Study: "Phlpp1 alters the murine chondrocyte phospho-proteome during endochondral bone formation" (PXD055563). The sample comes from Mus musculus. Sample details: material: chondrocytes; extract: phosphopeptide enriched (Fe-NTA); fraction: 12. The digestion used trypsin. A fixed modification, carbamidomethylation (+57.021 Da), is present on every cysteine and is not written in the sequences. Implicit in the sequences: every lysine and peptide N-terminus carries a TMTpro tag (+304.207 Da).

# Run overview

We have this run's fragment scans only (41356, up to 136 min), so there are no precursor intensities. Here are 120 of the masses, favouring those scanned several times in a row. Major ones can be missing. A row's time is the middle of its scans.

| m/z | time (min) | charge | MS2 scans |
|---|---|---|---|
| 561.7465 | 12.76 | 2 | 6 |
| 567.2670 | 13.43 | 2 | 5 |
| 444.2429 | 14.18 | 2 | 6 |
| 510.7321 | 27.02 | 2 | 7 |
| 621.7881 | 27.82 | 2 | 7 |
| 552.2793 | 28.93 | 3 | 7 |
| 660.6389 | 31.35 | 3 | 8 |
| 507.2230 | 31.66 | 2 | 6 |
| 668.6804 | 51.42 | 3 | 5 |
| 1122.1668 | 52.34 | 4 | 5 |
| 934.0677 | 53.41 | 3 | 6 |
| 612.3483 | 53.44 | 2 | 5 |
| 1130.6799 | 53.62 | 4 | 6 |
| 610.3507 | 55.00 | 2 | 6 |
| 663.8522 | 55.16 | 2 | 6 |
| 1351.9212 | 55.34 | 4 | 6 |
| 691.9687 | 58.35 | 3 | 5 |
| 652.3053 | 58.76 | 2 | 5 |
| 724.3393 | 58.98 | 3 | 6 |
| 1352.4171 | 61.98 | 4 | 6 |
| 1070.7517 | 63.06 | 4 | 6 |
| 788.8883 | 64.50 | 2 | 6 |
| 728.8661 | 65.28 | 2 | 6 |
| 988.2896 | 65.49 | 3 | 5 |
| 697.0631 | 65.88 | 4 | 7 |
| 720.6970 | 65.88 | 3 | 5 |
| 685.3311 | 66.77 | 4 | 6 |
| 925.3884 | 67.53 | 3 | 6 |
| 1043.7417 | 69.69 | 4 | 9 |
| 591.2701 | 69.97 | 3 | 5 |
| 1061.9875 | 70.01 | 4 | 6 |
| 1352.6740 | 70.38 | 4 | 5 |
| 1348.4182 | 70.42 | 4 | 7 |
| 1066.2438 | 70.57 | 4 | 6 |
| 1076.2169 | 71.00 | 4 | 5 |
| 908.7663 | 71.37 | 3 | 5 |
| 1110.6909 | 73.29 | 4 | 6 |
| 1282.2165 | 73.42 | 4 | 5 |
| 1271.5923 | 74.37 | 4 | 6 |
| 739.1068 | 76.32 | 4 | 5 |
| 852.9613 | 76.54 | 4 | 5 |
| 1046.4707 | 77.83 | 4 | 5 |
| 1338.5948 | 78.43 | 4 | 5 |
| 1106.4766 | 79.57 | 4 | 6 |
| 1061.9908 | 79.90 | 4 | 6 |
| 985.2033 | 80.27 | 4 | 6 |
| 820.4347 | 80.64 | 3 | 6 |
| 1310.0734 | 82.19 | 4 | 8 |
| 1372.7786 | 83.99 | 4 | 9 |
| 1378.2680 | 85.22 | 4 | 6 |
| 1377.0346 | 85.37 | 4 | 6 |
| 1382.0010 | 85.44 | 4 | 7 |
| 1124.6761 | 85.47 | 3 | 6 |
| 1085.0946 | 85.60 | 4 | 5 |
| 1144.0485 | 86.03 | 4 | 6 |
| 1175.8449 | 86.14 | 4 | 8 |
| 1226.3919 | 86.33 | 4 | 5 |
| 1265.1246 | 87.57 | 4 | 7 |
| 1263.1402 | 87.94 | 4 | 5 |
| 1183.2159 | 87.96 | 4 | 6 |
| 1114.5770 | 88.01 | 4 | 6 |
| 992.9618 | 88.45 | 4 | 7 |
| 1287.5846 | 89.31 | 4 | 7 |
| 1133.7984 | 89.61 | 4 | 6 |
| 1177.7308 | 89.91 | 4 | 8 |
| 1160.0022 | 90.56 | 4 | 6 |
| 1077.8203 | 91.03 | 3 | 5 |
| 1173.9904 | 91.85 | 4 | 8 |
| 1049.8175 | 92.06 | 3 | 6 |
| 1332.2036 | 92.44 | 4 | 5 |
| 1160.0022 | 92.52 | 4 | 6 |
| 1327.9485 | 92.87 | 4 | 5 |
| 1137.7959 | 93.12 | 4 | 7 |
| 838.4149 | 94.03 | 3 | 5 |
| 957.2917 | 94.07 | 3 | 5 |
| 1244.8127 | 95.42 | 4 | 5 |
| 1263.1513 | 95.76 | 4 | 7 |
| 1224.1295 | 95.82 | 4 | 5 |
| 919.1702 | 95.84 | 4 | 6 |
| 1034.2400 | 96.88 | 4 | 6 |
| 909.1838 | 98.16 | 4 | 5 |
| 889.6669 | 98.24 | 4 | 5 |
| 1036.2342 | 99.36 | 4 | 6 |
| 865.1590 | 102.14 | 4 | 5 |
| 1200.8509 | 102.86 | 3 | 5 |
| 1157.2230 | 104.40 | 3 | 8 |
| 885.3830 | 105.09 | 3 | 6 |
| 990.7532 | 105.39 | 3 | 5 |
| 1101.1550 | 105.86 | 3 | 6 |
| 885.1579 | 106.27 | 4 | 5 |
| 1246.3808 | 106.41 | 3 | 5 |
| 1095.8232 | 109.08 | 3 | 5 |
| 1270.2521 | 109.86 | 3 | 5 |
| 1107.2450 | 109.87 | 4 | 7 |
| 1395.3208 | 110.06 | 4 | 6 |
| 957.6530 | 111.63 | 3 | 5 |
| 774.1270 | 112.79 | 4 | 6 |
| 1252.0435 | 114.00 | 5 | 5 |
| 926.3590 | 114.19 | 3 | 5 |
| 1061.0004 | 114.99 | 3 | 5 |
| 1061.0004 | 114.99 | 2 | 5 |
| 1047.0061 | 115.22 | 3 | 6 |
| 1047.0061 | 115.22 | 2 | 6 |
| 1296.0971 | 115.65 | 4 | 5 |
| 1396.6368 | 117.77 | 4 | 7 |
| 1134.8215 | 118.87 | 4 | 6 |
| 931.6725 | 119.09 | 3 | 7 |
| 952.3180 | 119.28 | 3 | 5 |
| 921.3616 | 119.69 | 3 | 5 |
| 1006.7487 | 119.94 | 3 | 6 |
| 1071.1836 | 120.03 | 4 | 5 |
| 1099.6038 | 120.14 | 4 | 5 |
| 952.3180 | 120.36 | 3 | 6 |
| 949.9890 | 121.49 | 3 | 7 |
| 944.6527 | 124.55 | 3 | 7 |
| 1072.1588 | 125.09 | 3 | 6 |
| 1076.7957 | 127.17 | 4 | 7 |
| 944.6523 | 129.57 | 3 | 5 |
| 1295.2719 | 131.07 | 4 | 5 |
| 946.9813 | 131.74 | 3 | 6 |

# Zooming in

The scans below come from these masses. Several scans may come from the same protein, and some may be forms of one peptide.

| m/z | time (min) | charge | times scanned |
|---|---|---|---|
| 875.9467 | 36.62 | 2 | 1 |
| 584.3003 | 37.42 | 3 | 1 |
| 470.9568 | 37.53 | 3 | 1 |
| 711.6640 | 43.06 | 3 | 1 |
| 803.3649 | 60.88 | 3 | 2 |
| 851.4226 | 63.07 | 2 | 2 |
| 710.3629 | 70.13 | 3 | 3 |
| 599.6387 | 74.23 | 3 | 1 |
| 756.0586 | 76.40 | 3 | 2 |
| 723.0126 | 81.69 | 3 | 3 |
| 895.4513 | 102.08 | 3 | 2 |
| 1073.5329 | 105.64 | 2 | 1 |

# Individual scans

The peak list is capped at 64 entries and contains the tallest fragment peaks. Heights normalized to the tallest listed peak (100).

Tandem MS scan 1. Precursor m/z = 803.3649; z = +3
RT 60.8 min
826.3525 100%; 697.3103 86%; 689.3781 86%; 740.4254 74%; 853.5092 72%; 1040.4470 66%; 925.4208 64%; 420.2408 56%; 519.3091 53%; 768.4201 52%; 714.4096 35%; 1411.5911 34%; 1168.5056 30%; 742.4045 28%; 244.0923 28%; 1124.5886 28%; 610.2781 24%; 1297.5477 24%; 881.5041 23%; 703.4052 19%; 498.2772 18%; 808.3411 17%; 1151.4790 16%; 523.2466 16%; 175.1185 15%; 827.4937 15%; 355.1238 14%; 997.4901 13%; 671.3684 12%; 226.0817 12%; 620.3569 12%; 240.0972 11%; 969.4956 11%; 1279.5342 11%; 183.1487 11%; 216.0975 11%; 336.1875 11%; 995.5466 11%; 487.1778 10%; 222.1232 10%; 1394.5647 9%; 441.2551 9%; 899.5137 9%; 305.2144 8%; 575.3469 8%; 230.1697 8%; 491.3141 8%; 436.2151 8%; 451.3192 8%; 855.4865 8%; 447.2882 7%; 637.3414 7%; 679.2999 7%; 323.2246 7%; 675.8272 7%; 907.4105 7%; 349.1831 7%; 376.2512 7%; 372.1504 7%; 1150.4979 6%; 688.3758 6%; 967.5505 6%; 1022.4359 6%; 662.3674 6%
Proposed peptide: DVTS[Phospho]PINEQDVESSSSSSR
Confidence in the match: 99%
Source protein: Ankyrin repeat and SAM domain-containing protein 3 (Anks3, Q9CZK6)
Fragment matches: 175.1185: y1 | 216.0975: int NE-CO | 226.0817: int NE-H2O | 244.0923: int NE | 305.2144: whole tag | 349.1831: y3 | 372.1504: int NEQ | 420.2408: b1 | 436.2151: y4 | 487.1778: int NEQD | 491.3141: a2 | 519.3091: b2 | 523.2466: y5 | 610.2781: y6 | 620.3569: b3 | 679.2999: y7-H2O | 689.3781: b4-H3PO4 | 697.3103: y7 | 808.3411: y8-H2O | 826.3525: y8 | 899.5137: b6-H3PO4 | 907.4105: y9-H2O | 925.4208: y9 | 969.4956: a6 | 997.4901: b6 | 1022.4359: y10-H2O | 1040.4470: y10 | 1150.4979: y11-H2O | 1151.4790: y11-NH3 | 1168.5056: y11 | 1279.5342: y12-H2O | 1297.5477: y12 | 1394.5647: y13-NH3 | 1411.5911: y13

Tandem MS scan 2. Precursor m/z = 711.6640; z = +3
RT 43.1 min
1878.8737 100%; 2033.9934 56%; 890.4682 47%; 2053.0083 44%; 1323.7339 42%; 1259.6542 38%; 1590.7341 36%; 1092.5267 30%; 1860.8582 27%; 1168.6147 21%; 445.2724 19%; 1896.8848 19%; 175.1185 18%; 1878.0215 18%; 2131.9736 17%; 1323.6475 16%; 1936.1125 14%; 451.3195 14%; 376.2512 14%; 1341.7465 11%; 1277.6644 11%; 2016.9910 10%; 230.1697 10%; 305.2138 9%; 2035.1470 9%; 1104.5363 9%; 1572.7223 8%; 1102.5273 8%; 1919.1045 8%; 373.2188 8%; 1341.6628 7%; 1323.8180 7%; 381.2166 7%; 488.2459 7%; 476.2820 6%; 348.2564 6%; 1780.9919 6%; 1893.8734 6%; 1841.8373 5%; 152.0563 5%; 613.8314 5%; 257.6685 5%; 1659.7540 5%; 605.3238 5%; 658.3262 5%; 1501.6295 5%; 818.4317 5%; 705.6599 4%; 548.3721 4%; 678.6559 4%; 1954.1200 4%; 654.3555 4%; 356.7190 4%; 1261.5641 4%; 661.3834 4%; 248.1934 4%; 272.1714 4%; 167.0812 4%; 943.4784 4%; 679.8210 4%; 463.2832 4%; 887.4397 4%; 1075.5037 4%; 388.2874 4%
Proposed peptide: ASPS[Phospho]QADSDERESLTR
Confidence in the match: 70%
Other possibilities: AS[Phospho]PSQADSDERESLTR (25%)
Positional isomers that this scan does not fully resolve.
Source protein: Zinc finger E-box-binding homeobox 1 (Zeb1, Q64318)
Fragment matches under the best match: 175.1185: y1 | 305.2138: whole tag | 348.2564: a1 | 376.2512: b1 | 381.2166: y6 2+ | 445.2724: b2-H2O | 463.2832: b2 | 476.2820: y4 | 605.3238: y5 | 705.6599: precursor-H2O 3+ | 890.4682: y7 | 943.4784: b7-H3PO4 | 1075.5037: y9-NH3 | 1092.5267: y9 | 1261.5641: y11-NH3 | 1572.7223: y14-H3PO4 | 1659.7540: y15-H3PO4

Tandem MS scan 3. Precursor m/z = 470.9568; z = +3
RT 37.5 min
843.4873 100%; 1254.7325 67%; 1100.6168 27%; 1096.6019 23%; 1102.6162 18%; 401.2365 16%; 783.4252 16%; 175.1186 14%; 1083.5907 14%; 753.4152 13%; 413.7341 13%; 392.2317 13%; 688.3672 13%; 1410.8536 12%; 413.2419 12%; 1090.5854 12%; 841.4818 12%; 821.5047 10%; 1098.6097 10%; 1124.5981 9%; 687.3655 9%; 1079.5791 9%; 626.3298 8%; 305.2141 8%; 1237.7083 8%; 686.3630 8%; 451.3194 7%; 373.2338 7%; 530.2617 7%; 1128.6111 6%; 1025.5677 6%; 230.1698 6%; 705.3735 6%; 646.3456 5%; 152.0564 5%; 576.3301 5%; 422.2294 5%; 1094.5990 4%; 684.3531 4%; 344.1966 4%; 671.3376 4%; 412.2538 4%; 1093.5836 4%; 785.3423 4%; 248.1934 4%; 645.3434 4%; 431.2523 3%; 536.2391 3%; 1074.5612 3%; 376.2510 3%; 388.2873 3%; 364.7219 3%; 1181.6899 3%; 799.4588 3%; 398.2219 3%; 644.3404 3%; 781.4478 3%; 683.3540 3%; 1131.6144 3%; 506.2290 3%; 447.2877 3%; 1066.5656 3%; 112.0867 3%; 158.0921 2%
Proposed peptide: AAEEVKR
Confidence in the match: 90%
Source protein: Acyl-CoA-binding protein (Dbi, P31786)
Fragment matches: 112.0867: immonium R-NH3 | 158.0921: y1-NH3 | 175.1186: y1 | 305.2141: whole tag | 376.2510: b1 | 447.2877: b2 | 576.3301: b3 | 687.3655: b4-H2O | 705.3735: b4 | 1410.8536: precursor

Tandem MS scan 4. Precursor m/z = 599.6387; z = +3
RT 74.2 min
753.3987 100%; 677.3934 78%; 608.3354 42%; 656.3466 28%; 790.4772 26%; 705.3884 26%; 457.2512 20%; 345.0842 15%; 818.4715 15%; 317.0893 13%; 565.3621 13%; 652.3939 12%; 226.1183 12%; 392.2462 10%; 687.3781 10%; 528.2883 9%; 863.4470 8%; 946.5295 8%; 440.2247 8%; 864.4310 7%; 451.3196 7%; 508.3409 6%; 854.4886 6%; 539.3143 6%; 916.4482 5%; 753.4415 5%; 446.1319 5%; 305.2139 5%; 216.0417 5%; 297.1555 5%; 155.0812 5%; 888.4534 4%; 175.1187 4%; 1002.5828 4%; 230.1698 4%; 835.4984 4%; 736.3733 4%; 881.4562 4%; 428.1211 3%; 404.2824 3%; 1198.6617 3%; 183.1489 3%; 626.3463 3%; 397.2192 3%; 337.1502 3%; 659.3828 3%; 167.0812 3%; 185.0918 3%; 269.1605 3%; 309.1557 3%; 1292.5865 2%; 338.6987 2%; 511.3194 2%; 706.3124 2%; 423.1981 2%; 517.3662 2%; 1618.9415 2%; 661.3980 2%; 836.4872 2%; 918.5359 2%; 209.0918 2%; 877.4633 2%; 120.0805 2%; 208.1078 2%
Proposed peptide: SFS[Phospho]PLQPGAAPQGR
Confidence in the match: 99%
Source protein: Autophagy-related protein 9A (Atg9a, Q68FE2)
Fragment matches: 120.0805: immonium F | 155.0812: int PG | 175.1187: y1 | 226.1183: int QP | 297.1555: int APQ | 305.2139: whole tag | 392.2462: b1 | 440.2247: y4-NH3 | 457.2512: y4 | 511.3194: a2 | 528.2883: y5 | 539.3143: b2 | 608.3354: b3-H3PO4 | 656.3466: y7 | 705.3884: b4-H3PO4 | 706.3124: b3 | 736.3733: y8-NH3 | 753.3987: y8 | 818.4715: b5-H3PO4 | 864.4310: y9-NH3 | 881.4562: y9 | 888.4534: a5 | 916.4482: b5 | 946.5295: b6-H3PO4

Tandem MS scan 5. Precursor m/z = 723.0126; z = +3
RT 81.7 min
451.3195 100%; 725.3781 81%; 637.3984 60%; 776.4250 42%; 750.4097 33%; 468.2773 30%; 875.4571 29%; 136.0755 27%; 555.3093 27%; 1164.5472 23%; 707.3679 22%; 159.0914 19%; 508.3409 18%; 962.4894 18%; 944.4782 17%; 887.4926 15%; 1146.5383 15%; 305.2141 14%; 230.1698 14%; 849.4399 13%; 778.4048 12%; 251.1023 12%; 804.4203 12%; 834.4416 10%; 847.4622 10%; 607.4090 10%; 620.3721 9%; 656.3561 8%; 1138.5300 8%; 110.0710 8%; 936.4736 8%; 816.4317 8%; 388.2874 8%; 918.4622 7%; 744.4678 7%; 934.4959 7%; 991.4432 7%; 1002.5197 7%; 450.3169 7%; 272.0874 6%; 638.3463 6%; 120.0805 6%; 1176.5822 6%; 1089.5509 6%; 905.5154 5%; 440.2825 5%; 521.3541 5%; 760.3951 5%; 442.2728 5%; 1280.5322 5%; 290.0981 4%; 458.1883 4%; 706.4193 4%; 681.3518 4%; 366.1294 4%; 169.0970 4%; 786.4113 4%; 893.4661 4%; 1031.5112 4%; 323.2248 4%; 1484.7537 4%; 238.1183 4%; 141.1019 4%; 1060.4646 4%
Proposed peptide: YSTS[Phospho]PASSDYSWK
Confidence in the match: 98%
Source protein: Tetratricopeptide repeat protein 14 (Ttc14, Q9CSP9)
Fragment matches: 136.0755: immonium Y | 141.1019: int PA-CO | 159.0914: immonium W | 169.0970: int PA | 251.1023: int YS | 272.0874: int SSD-H2O | 290.0981: int SSD | 305.2141: whole tag | 366.1294: int SDY | 440.2825: a1 | 451.3195: y1 | 458.1883: int PASSD | 468.2773: b1 | 555.3093: b2 | 620.3721: y2-NH3 | 637.3984: y2 | 638.3463: b3-H2O | 656.3561: b3 | 706.4193: y3-H2O | 725.3781: b4-H3PO4 | 887.4926: y4 | 893.4661: b6-H3PO4 | 991.4432: b6 | 1002.5197: y5 | 1060.4646: b7-H2O | 1089.5509: y6 | 1176.5822: y7 | 1280.5322: b9

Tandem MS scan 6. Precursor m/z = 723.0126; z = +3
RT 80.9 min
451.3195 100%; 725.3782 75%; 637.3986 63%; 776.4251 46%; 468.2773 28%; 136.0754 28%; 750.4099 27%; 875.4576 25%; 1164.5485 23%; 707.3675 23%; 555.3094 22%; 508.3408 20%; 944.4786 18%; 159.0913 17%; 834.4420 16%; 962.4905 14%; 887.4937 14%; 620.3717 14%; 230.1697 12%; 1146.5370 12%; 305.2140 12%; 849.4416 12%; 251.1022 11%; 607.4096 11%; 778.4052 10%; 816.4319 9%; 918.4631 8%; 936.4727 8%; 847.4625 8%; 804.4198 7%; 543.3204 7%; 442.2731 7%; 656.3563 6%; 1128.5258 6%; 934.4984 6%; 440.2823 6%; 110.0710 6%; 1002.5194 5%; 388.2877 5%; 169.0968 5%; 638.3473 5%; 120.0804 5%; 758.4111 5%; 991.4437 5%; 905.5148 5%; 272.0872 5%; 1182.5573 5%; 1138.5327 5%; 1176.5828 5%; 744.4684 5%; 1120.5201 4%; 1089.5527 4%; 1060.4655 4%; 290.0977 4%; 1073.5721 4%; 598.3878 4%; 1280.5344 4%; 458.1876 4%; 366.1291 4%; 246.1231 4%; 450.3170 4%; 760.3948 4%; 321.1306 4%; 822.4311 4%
The same precursor as scan 5. Recurring here: scan 5's b6, b9, y1, y2, y4, y5, y6 and y7.
Proposed peptide: YSTS[Phospho]PASSDYSWK
Confidence in the match: 98%
Source protein: Tetratricopeptide repeat protein 14 (Ttc14, Q9CSP9)
Fragment matches: 136.0754: immonium Y | 159.0913: immonium W | 169.0968: int PA | 251.1022: int YS | 272.0872: int SSD-H2O | 290.0977: int SSD | 305.2140: whole tag | 366.1291: int SDY | 440.2823: a1 | 451.3195: y1 | 458.1876: int PASSD | 468.2773: b1 | 555.3094: b2 | 620.3717: y2-NH3 | 637.3986: y2 | 638.3473: b3-H2O | 656.3563: b3 | 725.3782: b4-H3PO4 | 822.4311: b5-H3PO4 | 887.4937: y4 | 991.4437: b6 | 1002.5194: y5 | 1060.4655: b7-H2O | 1089.5527: y6 | 1176.5828: y7 | 1182.5573: b9-H3PO4 | 1280.5344: b9

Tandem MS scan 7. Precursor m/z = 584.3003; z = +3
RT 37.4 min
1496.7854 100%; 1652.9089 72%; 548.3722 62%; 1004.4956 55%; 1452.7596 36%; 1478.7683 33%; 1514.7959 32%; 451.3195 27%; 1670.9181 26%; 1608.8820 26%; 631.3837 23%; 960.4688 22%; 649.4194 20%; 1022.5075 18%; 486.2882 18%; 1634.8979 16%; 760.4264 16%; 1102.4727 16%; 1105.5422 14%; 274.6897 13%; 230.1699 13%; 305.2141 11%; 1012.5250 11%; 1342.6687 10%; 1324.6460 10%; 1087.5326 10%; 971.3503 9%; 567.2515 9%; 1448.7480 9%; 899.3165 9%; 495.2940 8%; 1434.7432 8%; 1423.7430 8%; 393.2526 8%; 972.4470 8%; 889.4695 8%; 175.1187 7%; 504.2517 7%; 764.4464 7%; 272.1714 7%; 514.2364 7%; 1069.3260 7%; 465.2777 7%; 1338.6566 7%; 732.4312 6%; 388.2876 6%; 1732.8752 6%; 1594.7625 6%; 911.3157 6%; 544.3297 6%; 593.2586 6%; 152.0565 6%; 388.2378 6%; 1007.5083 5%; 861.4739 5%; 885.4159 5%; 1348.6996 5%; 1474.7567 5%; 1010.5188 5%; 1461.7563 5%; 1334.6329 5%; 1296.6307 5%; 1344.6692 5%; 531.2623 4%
Proposed peptide: RTS[Phospho]EEDTPK
Confidence in the match: 70%
Other possibilities: RT[Phospho]SEEDTPK (30%)
Positional isomers that this scan does not fully resolve.
Source protein: Inhibitor of growth protein 5 (Ing5, Q9D8Y8)
Fragment matches under the best match: 274.6897: y2 2+ | 305.2141: whole tag | 451.3195: y1 | 548.3722: y2 | 593.2586: b7-H2O 2+ | 631.3837: b3-H3PO4 | 649.4194: y3 | 760.4264: b4-H3PO4 | 764.4464: y4 | 889.4695: b5-H3PO4 | 1004.4956: b6-H3PO4 | 1102.4727: b6 | 1105.5422: b7-H3PO4

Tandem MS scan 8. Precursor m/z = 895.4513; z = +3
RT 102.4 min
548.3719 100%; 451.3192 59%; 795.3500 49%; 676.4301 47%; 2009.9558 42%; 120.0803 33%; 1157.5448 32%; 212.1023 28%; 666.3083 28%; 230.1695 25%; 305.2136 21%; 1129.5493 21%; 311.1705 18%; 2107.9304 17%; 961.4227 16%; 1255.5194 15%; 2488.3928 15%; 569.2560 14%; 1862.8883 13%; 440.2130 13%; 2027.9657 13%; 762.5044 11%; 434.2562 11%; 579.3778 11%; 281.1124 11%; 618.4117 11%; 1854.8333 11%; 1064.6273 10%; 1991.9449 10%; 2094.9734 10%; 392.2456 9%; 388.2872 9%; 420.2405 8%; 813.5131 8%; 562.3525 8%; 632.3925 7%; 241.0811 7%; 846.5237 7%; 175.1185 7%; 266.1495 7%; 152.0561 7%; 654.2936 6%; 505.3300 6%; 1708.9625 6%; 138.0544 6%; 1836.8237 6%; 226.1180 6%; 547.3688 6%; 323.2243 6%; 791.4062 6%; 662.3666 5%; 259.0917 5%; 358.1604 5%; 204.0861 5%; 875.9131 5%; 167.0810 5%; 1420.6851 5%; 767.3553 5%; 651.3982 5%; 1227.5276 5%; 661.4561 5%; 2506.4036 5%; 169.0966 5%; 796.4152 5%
Proposed peptide: DMDEPS[Phospho]PVPNVEEVTLPK
Confidence in the match: 99%
Source protein: SWI/SNF complex subunit SMARCC2 (Smarcc2, Q6PDG5)
Fragment matches: 305.2136: whole tag | 311.1705: int VPN | 358.1604: int VEE | 392.2456: a1 | 420.2405: b1 | 440.2130: int PNVE | 451.3192: y1 | 548.3719: y2 | 569.2560: int PNVEE | 661.4561: y3 | 666.3083: b3 | 762.5044: y4 | 767.3553: a4 | 795.3500: b4 | 961.4227: b6-H3PO4 | 1157.5448: b8-H3PO4 | 1227.5276: a8 | 1255.5194: b8

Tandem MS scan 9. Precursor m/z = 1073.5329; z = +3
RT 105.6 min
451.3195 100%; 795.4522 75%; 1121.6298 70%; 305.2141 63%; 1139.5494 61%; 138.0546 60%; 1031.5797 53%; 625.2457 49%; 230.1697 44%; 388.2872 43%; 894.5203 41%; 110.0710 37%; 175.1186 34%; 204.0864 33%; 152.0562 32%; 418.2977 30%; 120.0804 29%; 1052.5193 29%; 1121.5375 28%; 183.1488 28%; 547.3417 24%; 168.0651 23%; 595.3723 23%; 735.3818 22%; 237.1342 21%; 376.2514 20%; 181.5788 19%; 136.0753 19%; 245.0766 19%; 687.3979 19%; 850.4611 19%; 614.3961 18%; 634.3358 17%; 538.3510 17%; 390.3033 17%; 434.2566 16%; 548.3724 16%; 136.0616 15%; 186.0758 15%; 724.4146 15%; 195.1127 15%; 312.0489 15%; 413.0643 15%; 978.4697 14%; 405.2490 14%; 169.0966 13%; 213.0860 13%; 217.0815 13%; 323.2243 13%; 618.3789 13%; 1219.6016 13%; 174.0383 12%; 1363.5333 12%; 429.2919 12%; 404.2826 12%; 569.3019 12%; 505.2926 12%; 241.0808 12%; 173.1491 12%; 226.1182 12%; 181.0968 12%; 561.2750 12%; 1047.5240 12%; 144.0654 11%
Proposed peptide: LEAS[Phospho]YSDSPPGEEDLLVHVAEGSK picked at isotope +1
Confidence in the match: 70%
Other possibilities: LEASYS[Phospho]DSPPGEEDLLVHVAEGSK picked at isotope +1 (20%); LEASYSDS[Phospho]PPGEEDLLVHVAEGSK picked at isotope +1 (10%)
Positional isomers that this scan does not fully resolve.
Source protein: Autophagy-related protein 9A (Atg9a, Q68FE2)
Fragment matches under the best match: 110.0710: immonium H | 136.0753: immonium Y | 305.2141: whole tag | 390.3033: a1 | 418.2977: b1 | 451.3195: y1 | 538.3510: y2 | 547.3417: b2 | 595.3723: y3 | 618.3789: b3 | 625.2457: int PPGEED | 687.3979: b4-H3PO4 | 724.4146: y4 | 795.4522: y5 | 850.4611: b5-H3PO4 | 894.5203: y6 | 1031.5797: y7 | 1052.5193: b7-H3PO4 | 1139.5494: b8-H3PO4

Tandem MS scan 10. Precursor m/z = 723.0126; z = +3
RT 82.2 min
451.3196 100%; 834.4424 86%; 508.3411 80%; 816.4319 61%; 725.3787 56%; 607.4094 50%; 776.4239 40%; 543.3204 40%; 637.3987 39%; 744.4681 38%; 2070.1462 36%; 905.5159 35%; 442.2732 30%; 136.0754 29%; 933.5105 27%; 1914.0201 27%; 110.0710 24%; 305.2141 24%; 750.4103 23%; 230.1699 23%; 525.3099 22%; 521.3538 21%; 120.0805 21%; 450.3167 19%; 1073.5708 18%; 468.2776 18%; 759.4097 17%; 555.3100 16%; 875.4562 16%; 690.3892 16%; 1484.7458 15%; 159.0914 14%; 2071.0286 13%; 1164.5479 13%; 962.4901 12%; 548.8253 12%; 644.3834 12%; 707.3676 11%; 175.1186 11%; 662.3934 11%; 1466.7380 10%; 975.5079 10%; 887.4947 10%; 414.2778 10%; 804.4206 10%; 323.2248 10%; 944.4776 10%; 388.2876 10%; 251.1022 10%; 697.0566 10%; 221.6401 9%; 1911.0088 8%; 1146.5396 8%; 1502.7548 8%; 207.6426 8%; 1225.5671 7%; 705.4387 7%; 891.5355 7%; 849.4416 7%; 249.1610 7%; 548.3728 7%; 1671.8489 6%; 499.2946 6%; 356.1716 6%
The same precursor as scan 5 and at about the same time. The peaks in common include scan 5's b1, b2, y1, y2 and y4.
Proposed peptide: YSTS[Phospho]PASSDYSWK
Confidence in the match: 75%
Other possibilities: YST[Phospho]SPASSDYSWK (20%)
Positional isomers that this scan does not fully resolve.
Source protein: Tetratricopeptide repeat protein 14 (Ttc14, Q9CSP9)
Fragment matches under the best match: 136.0754: immonium Y | 159.0914: immonium W | 305.2141: whole tag | 451.3196: y1 | 468.2776: b1 | 555.3100: b2 | 637.3987: y2 | 725.3787: b4-H3PO4 | 887.4947: y4

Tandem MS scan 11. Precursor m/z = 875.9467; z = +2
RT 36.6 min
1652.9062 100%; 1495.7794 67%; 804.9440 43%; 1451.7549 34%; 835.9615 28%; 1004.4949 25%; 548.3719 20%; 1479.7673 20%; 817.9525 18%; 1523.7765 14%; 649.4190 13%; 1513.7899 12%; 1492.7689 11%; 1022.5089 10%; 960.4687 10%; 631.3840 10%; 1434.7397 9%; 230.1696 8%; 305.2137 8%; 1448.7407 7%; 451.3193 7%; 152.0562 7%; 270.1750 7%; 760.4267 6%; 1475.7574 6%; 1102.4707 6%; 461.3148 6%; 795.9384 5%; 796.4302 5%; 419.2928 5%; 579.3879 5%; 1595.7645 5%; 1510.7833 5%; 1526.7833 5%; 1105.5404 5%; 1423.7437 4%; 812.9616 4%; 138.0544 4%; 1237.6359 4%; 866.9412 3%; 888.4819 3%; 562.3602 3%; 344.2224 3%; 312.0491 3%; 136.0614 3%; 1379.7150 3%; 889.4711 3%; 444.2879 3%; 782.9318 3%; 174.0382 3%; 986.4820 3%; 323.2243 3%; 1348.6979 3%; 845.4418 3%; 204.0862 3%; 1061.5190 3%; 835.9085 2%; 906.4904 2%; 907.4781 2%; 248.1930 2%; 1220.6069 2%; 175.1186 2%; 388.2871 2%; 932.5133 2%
Proposed peptide: RTS[Phospho]EEDTPK
Confidence in the match: 95%
Source protein: Inhibitor of growth protein 5 (Ing5, Q9D8Y8)
Fragment matches: 305.2137: whole tag | 451.3193: y1 | 461.3148: b1 | 548.3719: y2 | 562.3602: b2 | 631.3840: b3-H3PO4 | 649.4190: y3 | 760.4267: b4-H3PO4 | 866.9412: precursor-H2O 2+ | 889.4711: b5-H3PO4 | 1004.4949: b6-H3PO4 | 1102.4707: b6 | 1105.5404: b7-H3PO4

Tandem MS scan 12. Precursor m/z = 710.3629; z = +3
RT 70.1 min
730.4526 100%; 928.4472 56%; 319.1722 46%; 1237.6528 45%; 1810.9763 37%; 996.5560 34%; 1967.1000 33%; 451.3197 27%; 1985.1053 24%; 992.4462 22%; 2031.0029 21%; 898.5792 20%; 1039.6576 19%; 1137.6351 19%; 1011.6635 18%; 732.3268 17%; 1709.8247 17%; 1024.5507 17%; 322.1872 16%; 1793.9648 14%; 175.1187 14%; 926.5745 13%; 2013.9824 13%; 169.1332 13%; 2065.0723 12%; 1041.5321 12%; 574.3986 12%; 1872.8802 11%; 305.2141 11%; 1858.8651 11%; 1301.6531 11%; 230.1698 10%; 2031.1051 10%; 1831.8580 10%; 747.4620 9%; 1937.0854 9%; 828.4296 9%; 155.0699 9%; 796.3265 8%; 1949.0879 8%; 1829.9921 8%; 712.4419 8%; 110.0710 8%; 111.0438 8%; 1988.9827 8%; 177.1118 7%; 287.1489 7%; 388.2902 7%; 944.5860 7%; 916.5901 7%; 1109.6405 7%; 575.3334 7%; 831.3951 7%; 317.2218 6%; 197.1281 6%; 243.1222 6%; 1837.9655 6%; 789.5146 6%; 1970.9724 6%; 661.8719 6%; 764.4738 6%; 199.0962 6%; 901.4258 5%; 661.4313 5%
Proposed peptide: IRSS[Phospho]PVLPVGSAM[Oxidation]N[Deamidated]GSR
Confidence in the match: 40%
Other possibilities: something else (60%)
Source protein: Zinc finger E-box-binding homeobox 1 (Zeb1, Q64318), if the peptide is right
Fragment matches: 175.1187: y1 | 305.2141: whole tag | 319.1722: y3 | 574.3986: b2 | 661.4313: b3 | 730.4526: b4-H3PO4 | 732.3268: y8-CH4SO | 796.3265: y8 | 828.4296: b4 | 831.3951: y9-CH4SO | 926.5745: b6-H3PO4 | 928.4472: y10-CH4SO | 992.4462: y10 | 996.5560: a6 | 1024.5507: b6 | 1039.6576: b7-H3PO4 | 1041.5321: y11-CH4SO | 1109.6405: a7 | 1137.6351: b7 | 1237.6528: y13-CH4SO | 1301.6531: y13

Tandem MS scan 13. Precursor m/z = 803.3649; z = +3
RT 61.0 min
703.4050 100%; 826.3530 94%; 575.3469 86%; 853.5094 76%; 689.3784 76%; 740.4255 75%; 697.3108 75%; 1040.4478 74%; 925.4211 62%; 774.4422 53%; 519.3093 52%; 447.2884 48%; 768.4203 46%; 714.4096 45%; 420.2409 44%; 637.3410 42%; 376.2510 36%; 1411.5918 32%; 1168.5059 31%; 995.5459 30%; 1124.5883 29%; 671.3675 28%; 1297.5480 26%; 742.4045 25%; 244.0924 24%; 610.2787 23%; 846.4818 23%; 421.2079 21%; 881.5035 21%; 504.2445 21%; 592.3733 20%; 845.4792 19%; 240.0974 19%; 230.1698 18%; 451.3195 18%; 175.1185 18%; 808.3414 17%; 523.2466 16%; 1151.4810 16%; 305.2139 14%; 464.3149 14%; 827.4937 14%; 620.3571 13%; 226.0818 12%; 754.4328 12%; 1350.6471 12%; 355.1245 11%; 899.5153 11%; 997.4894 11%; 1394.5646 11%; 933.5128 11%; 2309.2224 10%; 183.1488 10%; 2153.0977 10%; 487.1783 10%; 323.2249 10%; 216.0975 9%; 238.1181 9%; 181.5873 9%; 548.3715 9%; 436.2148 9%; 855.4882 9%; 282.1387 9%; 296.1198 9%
Same precursor as scan 1 and at about the same time. Shared peaks include that scan's y6, y7, y8, y9, y10, y11, y12 and y13.
Proposed peptide: DVTS[Phospho]PINEQDVESSSSSSR
Confidence in the match: 99%
Source protein: Ankyrin repeat and SAM domain-containing protein 3 (Anks3, Q9CZK6)
Fragment matches: 175.1185: y1 | 216.0975: int NE-CO | 226.0818: int NE-H2O | 244.0924: int NE | 305.2139: whole tag | 420.2409: b1 | 436.2148: y4 | 487.1783: int NEQD | 519.3093: b2 | 523.2466: y5 | 610.2787: y6 | 620.3571: b3 | 689.3784: b4-H3PO4 | 697.3108: y7 | 808.3414: y8-H2O | 826.3530: y8 | 899.5153: b6-H3PO4 | 925.4211: y9 | 997.4894: b6 | 1040.4478: y10 | 1151.4810: y11-NH3 | 1168.5059: y11 | 1297.5480: y12 | 1394.5646: y13-NH3 | 1411.5918: y13

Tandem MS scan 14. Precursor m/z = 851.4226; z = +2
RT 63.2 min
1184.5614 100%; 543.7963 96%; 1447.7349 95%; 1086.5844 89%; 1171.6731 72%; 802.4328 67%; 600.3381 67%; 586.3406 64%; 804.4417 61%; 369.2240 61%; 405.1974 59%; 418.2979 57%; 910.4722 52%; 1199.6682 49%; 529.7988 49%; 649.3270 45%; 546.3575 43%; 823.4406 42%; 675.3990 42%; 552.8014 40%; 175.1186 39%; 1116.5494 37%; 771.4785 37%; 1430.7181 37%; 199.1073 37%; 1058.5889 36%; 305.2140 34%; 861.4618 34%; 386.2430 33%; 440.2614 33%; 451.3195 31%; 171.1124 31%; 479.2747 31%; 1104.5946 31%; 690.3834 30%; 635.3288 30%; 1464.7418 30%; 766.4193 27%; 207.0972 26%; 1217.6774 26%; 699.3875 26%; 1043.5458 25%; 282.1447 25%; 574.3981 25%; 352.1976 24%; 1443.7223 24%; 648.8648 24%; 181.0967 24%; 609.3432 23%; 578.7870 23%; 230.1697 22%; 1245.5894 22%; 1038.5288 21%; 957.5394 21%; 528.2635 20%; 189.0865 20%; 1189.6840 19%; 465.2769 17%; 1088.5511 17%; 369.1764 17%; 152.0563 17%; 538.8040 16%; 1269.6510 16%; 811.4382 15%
Proposed peptide: LRQS[Phospho]GEELPTTS
Confidence in the match: 99%
Source protein: Sperm-associated antigen 7 (Spag7, Q7TNE3)
Fragment matches: 189.0865: y2-H2O | 207.0972: y2 | 305.2140: whole tag | 405.1974: y4 | 418.2979: b1 | 479.2747: b6-H3PO4 2+ | 528.2635: b6 2+ | 543.7963: b7-H3PO4 2+ | 574.3981: b2 | 600.3381: b8-H3PO4 2+ | 648.8648: b9-H3PO4 2+ | 649.3270: b8 2+ | 699.3875: b10-H3PO4 2+ | 771.4785: b4-H3PO4 | 802.4328: precursor-H3PO4 2+ | 957.5394: b6-H3PO4 | 1086.5844: b7-H3PO4 | 1184.5614: b7 | 1199.6682: b8-H3PO4

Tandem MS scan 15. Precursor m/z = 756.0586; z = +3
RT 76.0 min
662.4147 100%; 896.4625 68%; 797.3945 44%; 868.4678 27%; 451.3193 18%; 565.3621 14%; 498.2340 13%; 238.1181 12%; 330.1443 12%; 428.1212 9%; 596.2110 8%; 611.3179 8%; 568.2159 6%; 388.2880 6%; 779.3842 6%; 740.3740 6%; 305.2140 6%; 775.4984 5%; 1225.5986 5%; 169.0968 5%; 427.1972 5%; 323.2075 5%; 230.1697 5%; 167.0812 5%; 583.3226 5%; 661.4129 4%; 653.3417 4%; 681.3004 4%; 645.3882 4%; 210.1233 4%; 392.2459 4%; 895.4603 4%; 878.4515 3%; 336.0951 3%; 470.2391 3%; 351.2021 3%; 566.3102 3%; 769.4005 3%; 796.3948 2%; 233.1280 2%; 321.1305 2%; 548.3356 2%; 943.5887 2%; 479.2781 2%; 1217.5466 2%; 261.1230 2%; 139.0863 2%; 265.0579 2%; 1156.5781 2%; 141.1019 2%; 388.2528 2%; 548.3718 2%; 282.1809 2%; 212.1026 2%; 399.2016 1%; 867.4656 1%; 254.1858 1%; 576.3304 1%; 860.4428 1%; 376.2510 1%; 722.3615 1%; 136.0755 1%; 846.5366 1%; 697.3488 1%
Proposed peptide: SSSSSGVPYS[Phospho]PAIPNK
Confidence in the match: 99%
Source protein: Exocyst complex component 7 (Exoc7, O35250)
Fragment matches: 136.0755: immonium Y | 141.1019: int PA-CO | 169.0968: int PA | 212.1026: int PN | 233.1280: int PY-CO | 261.1230: int PY | 265.0579: int S[Phospho]P | 282.1809: int PAI | 305.2140: whole tag | 336.0951: int S[Phospho]PA | 388.2528: y4 2+ | 392.2459: b1 | 428.1212: int PYS[Phospho] | 451.3193: y1 | 479.2781: b2 | 548.3356: y2-NH3 | 565.3621: y2 | 566.3102: b3 | 596.2110: int PYS[Phospho]PA | 645.3882: y3-NH3 | 653.3417: b4 | 662.4147: y3 | 722.3615: b5-H2O | 740.3740: b5 | 769.4005: a6 | 775.4984: y4 | 779.3842: b6-H2O | 797.3945: b6 | 846.5366: y5 | 868.4678: a7 | 878.4515: b7-H2O | 896.4625: b7 | 943.5887: y6 | 1156.5781: b9 | 1225.5986: b10-H3PO4

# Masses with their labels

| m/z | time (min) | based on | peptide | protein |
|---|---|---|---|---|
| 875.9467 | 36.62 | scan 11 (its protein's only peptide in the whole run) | RTS[Phospho]EEDTPK | Ing5 (rests on one peptide) |
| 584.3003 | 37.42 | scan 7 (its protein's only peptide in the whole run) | RTS[Phospho]EEDTPK (site uncertain) | Ing5 (rests on one peptide) |
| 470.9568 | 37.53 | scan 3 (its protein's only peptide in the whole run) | AAEEVKR | Dbi (rests on one peptide) |
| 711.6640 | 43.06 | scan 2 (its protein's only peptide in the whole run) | ASPS[Phospho]QADSDERESLTR (site uncertain) | Zeb1 (rests on one peptide) |
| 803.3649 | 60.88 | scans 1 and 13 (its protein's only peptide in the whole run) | DVTS[Phospho]PINEQDVESSSSSSR | Anks3 (rests on one peptide) |
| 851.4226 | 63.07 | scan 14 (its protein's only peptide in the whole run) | LRQS[Phospho]GEELPTTS | Spag7 (rests on one peptide) |
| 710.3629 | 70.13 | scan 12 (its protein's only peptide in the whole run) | IRSS[Phospho]PVLPVGSAM[Oxidation]N[Deamidated]GSR (only a guess) | Zeb1, if the peptide is right (rests on one peptide) |
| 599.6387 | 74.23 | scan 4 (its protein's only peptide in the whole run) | SFS[Phospho]PLQPGAAPQGR | Atg9a (rests on one peptide) |
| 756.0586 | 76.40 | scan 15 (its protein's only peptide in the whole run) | SSSSSGVPYS[Phospho]PAIPNK | Exoc7 (rests on one peptide) |
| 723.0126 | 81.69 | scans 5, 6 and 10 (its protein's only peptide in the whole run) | YSTS[Phospho]PASSDYSWK | Ttc14 (rests on one peptide) |
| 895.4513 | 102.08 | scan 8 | DMDEPS[Phospho]PVPNVEEVTLPK | Smarcc2 |
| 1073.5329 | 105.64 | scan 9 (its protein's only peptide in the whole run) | LEAS[Phospho]YSDSPPGEEDLLVHVAEGSK picked at isotope +1 (site uncertain) | Atg9a (rests on one peptide) |

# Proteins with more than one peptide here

- Scans 4 and 9: 2 peptides of Autophagy-related protein 9A (Atg9a, Q68FE2). These scans cover residues 11-34 and 654-667 of its 839 residues.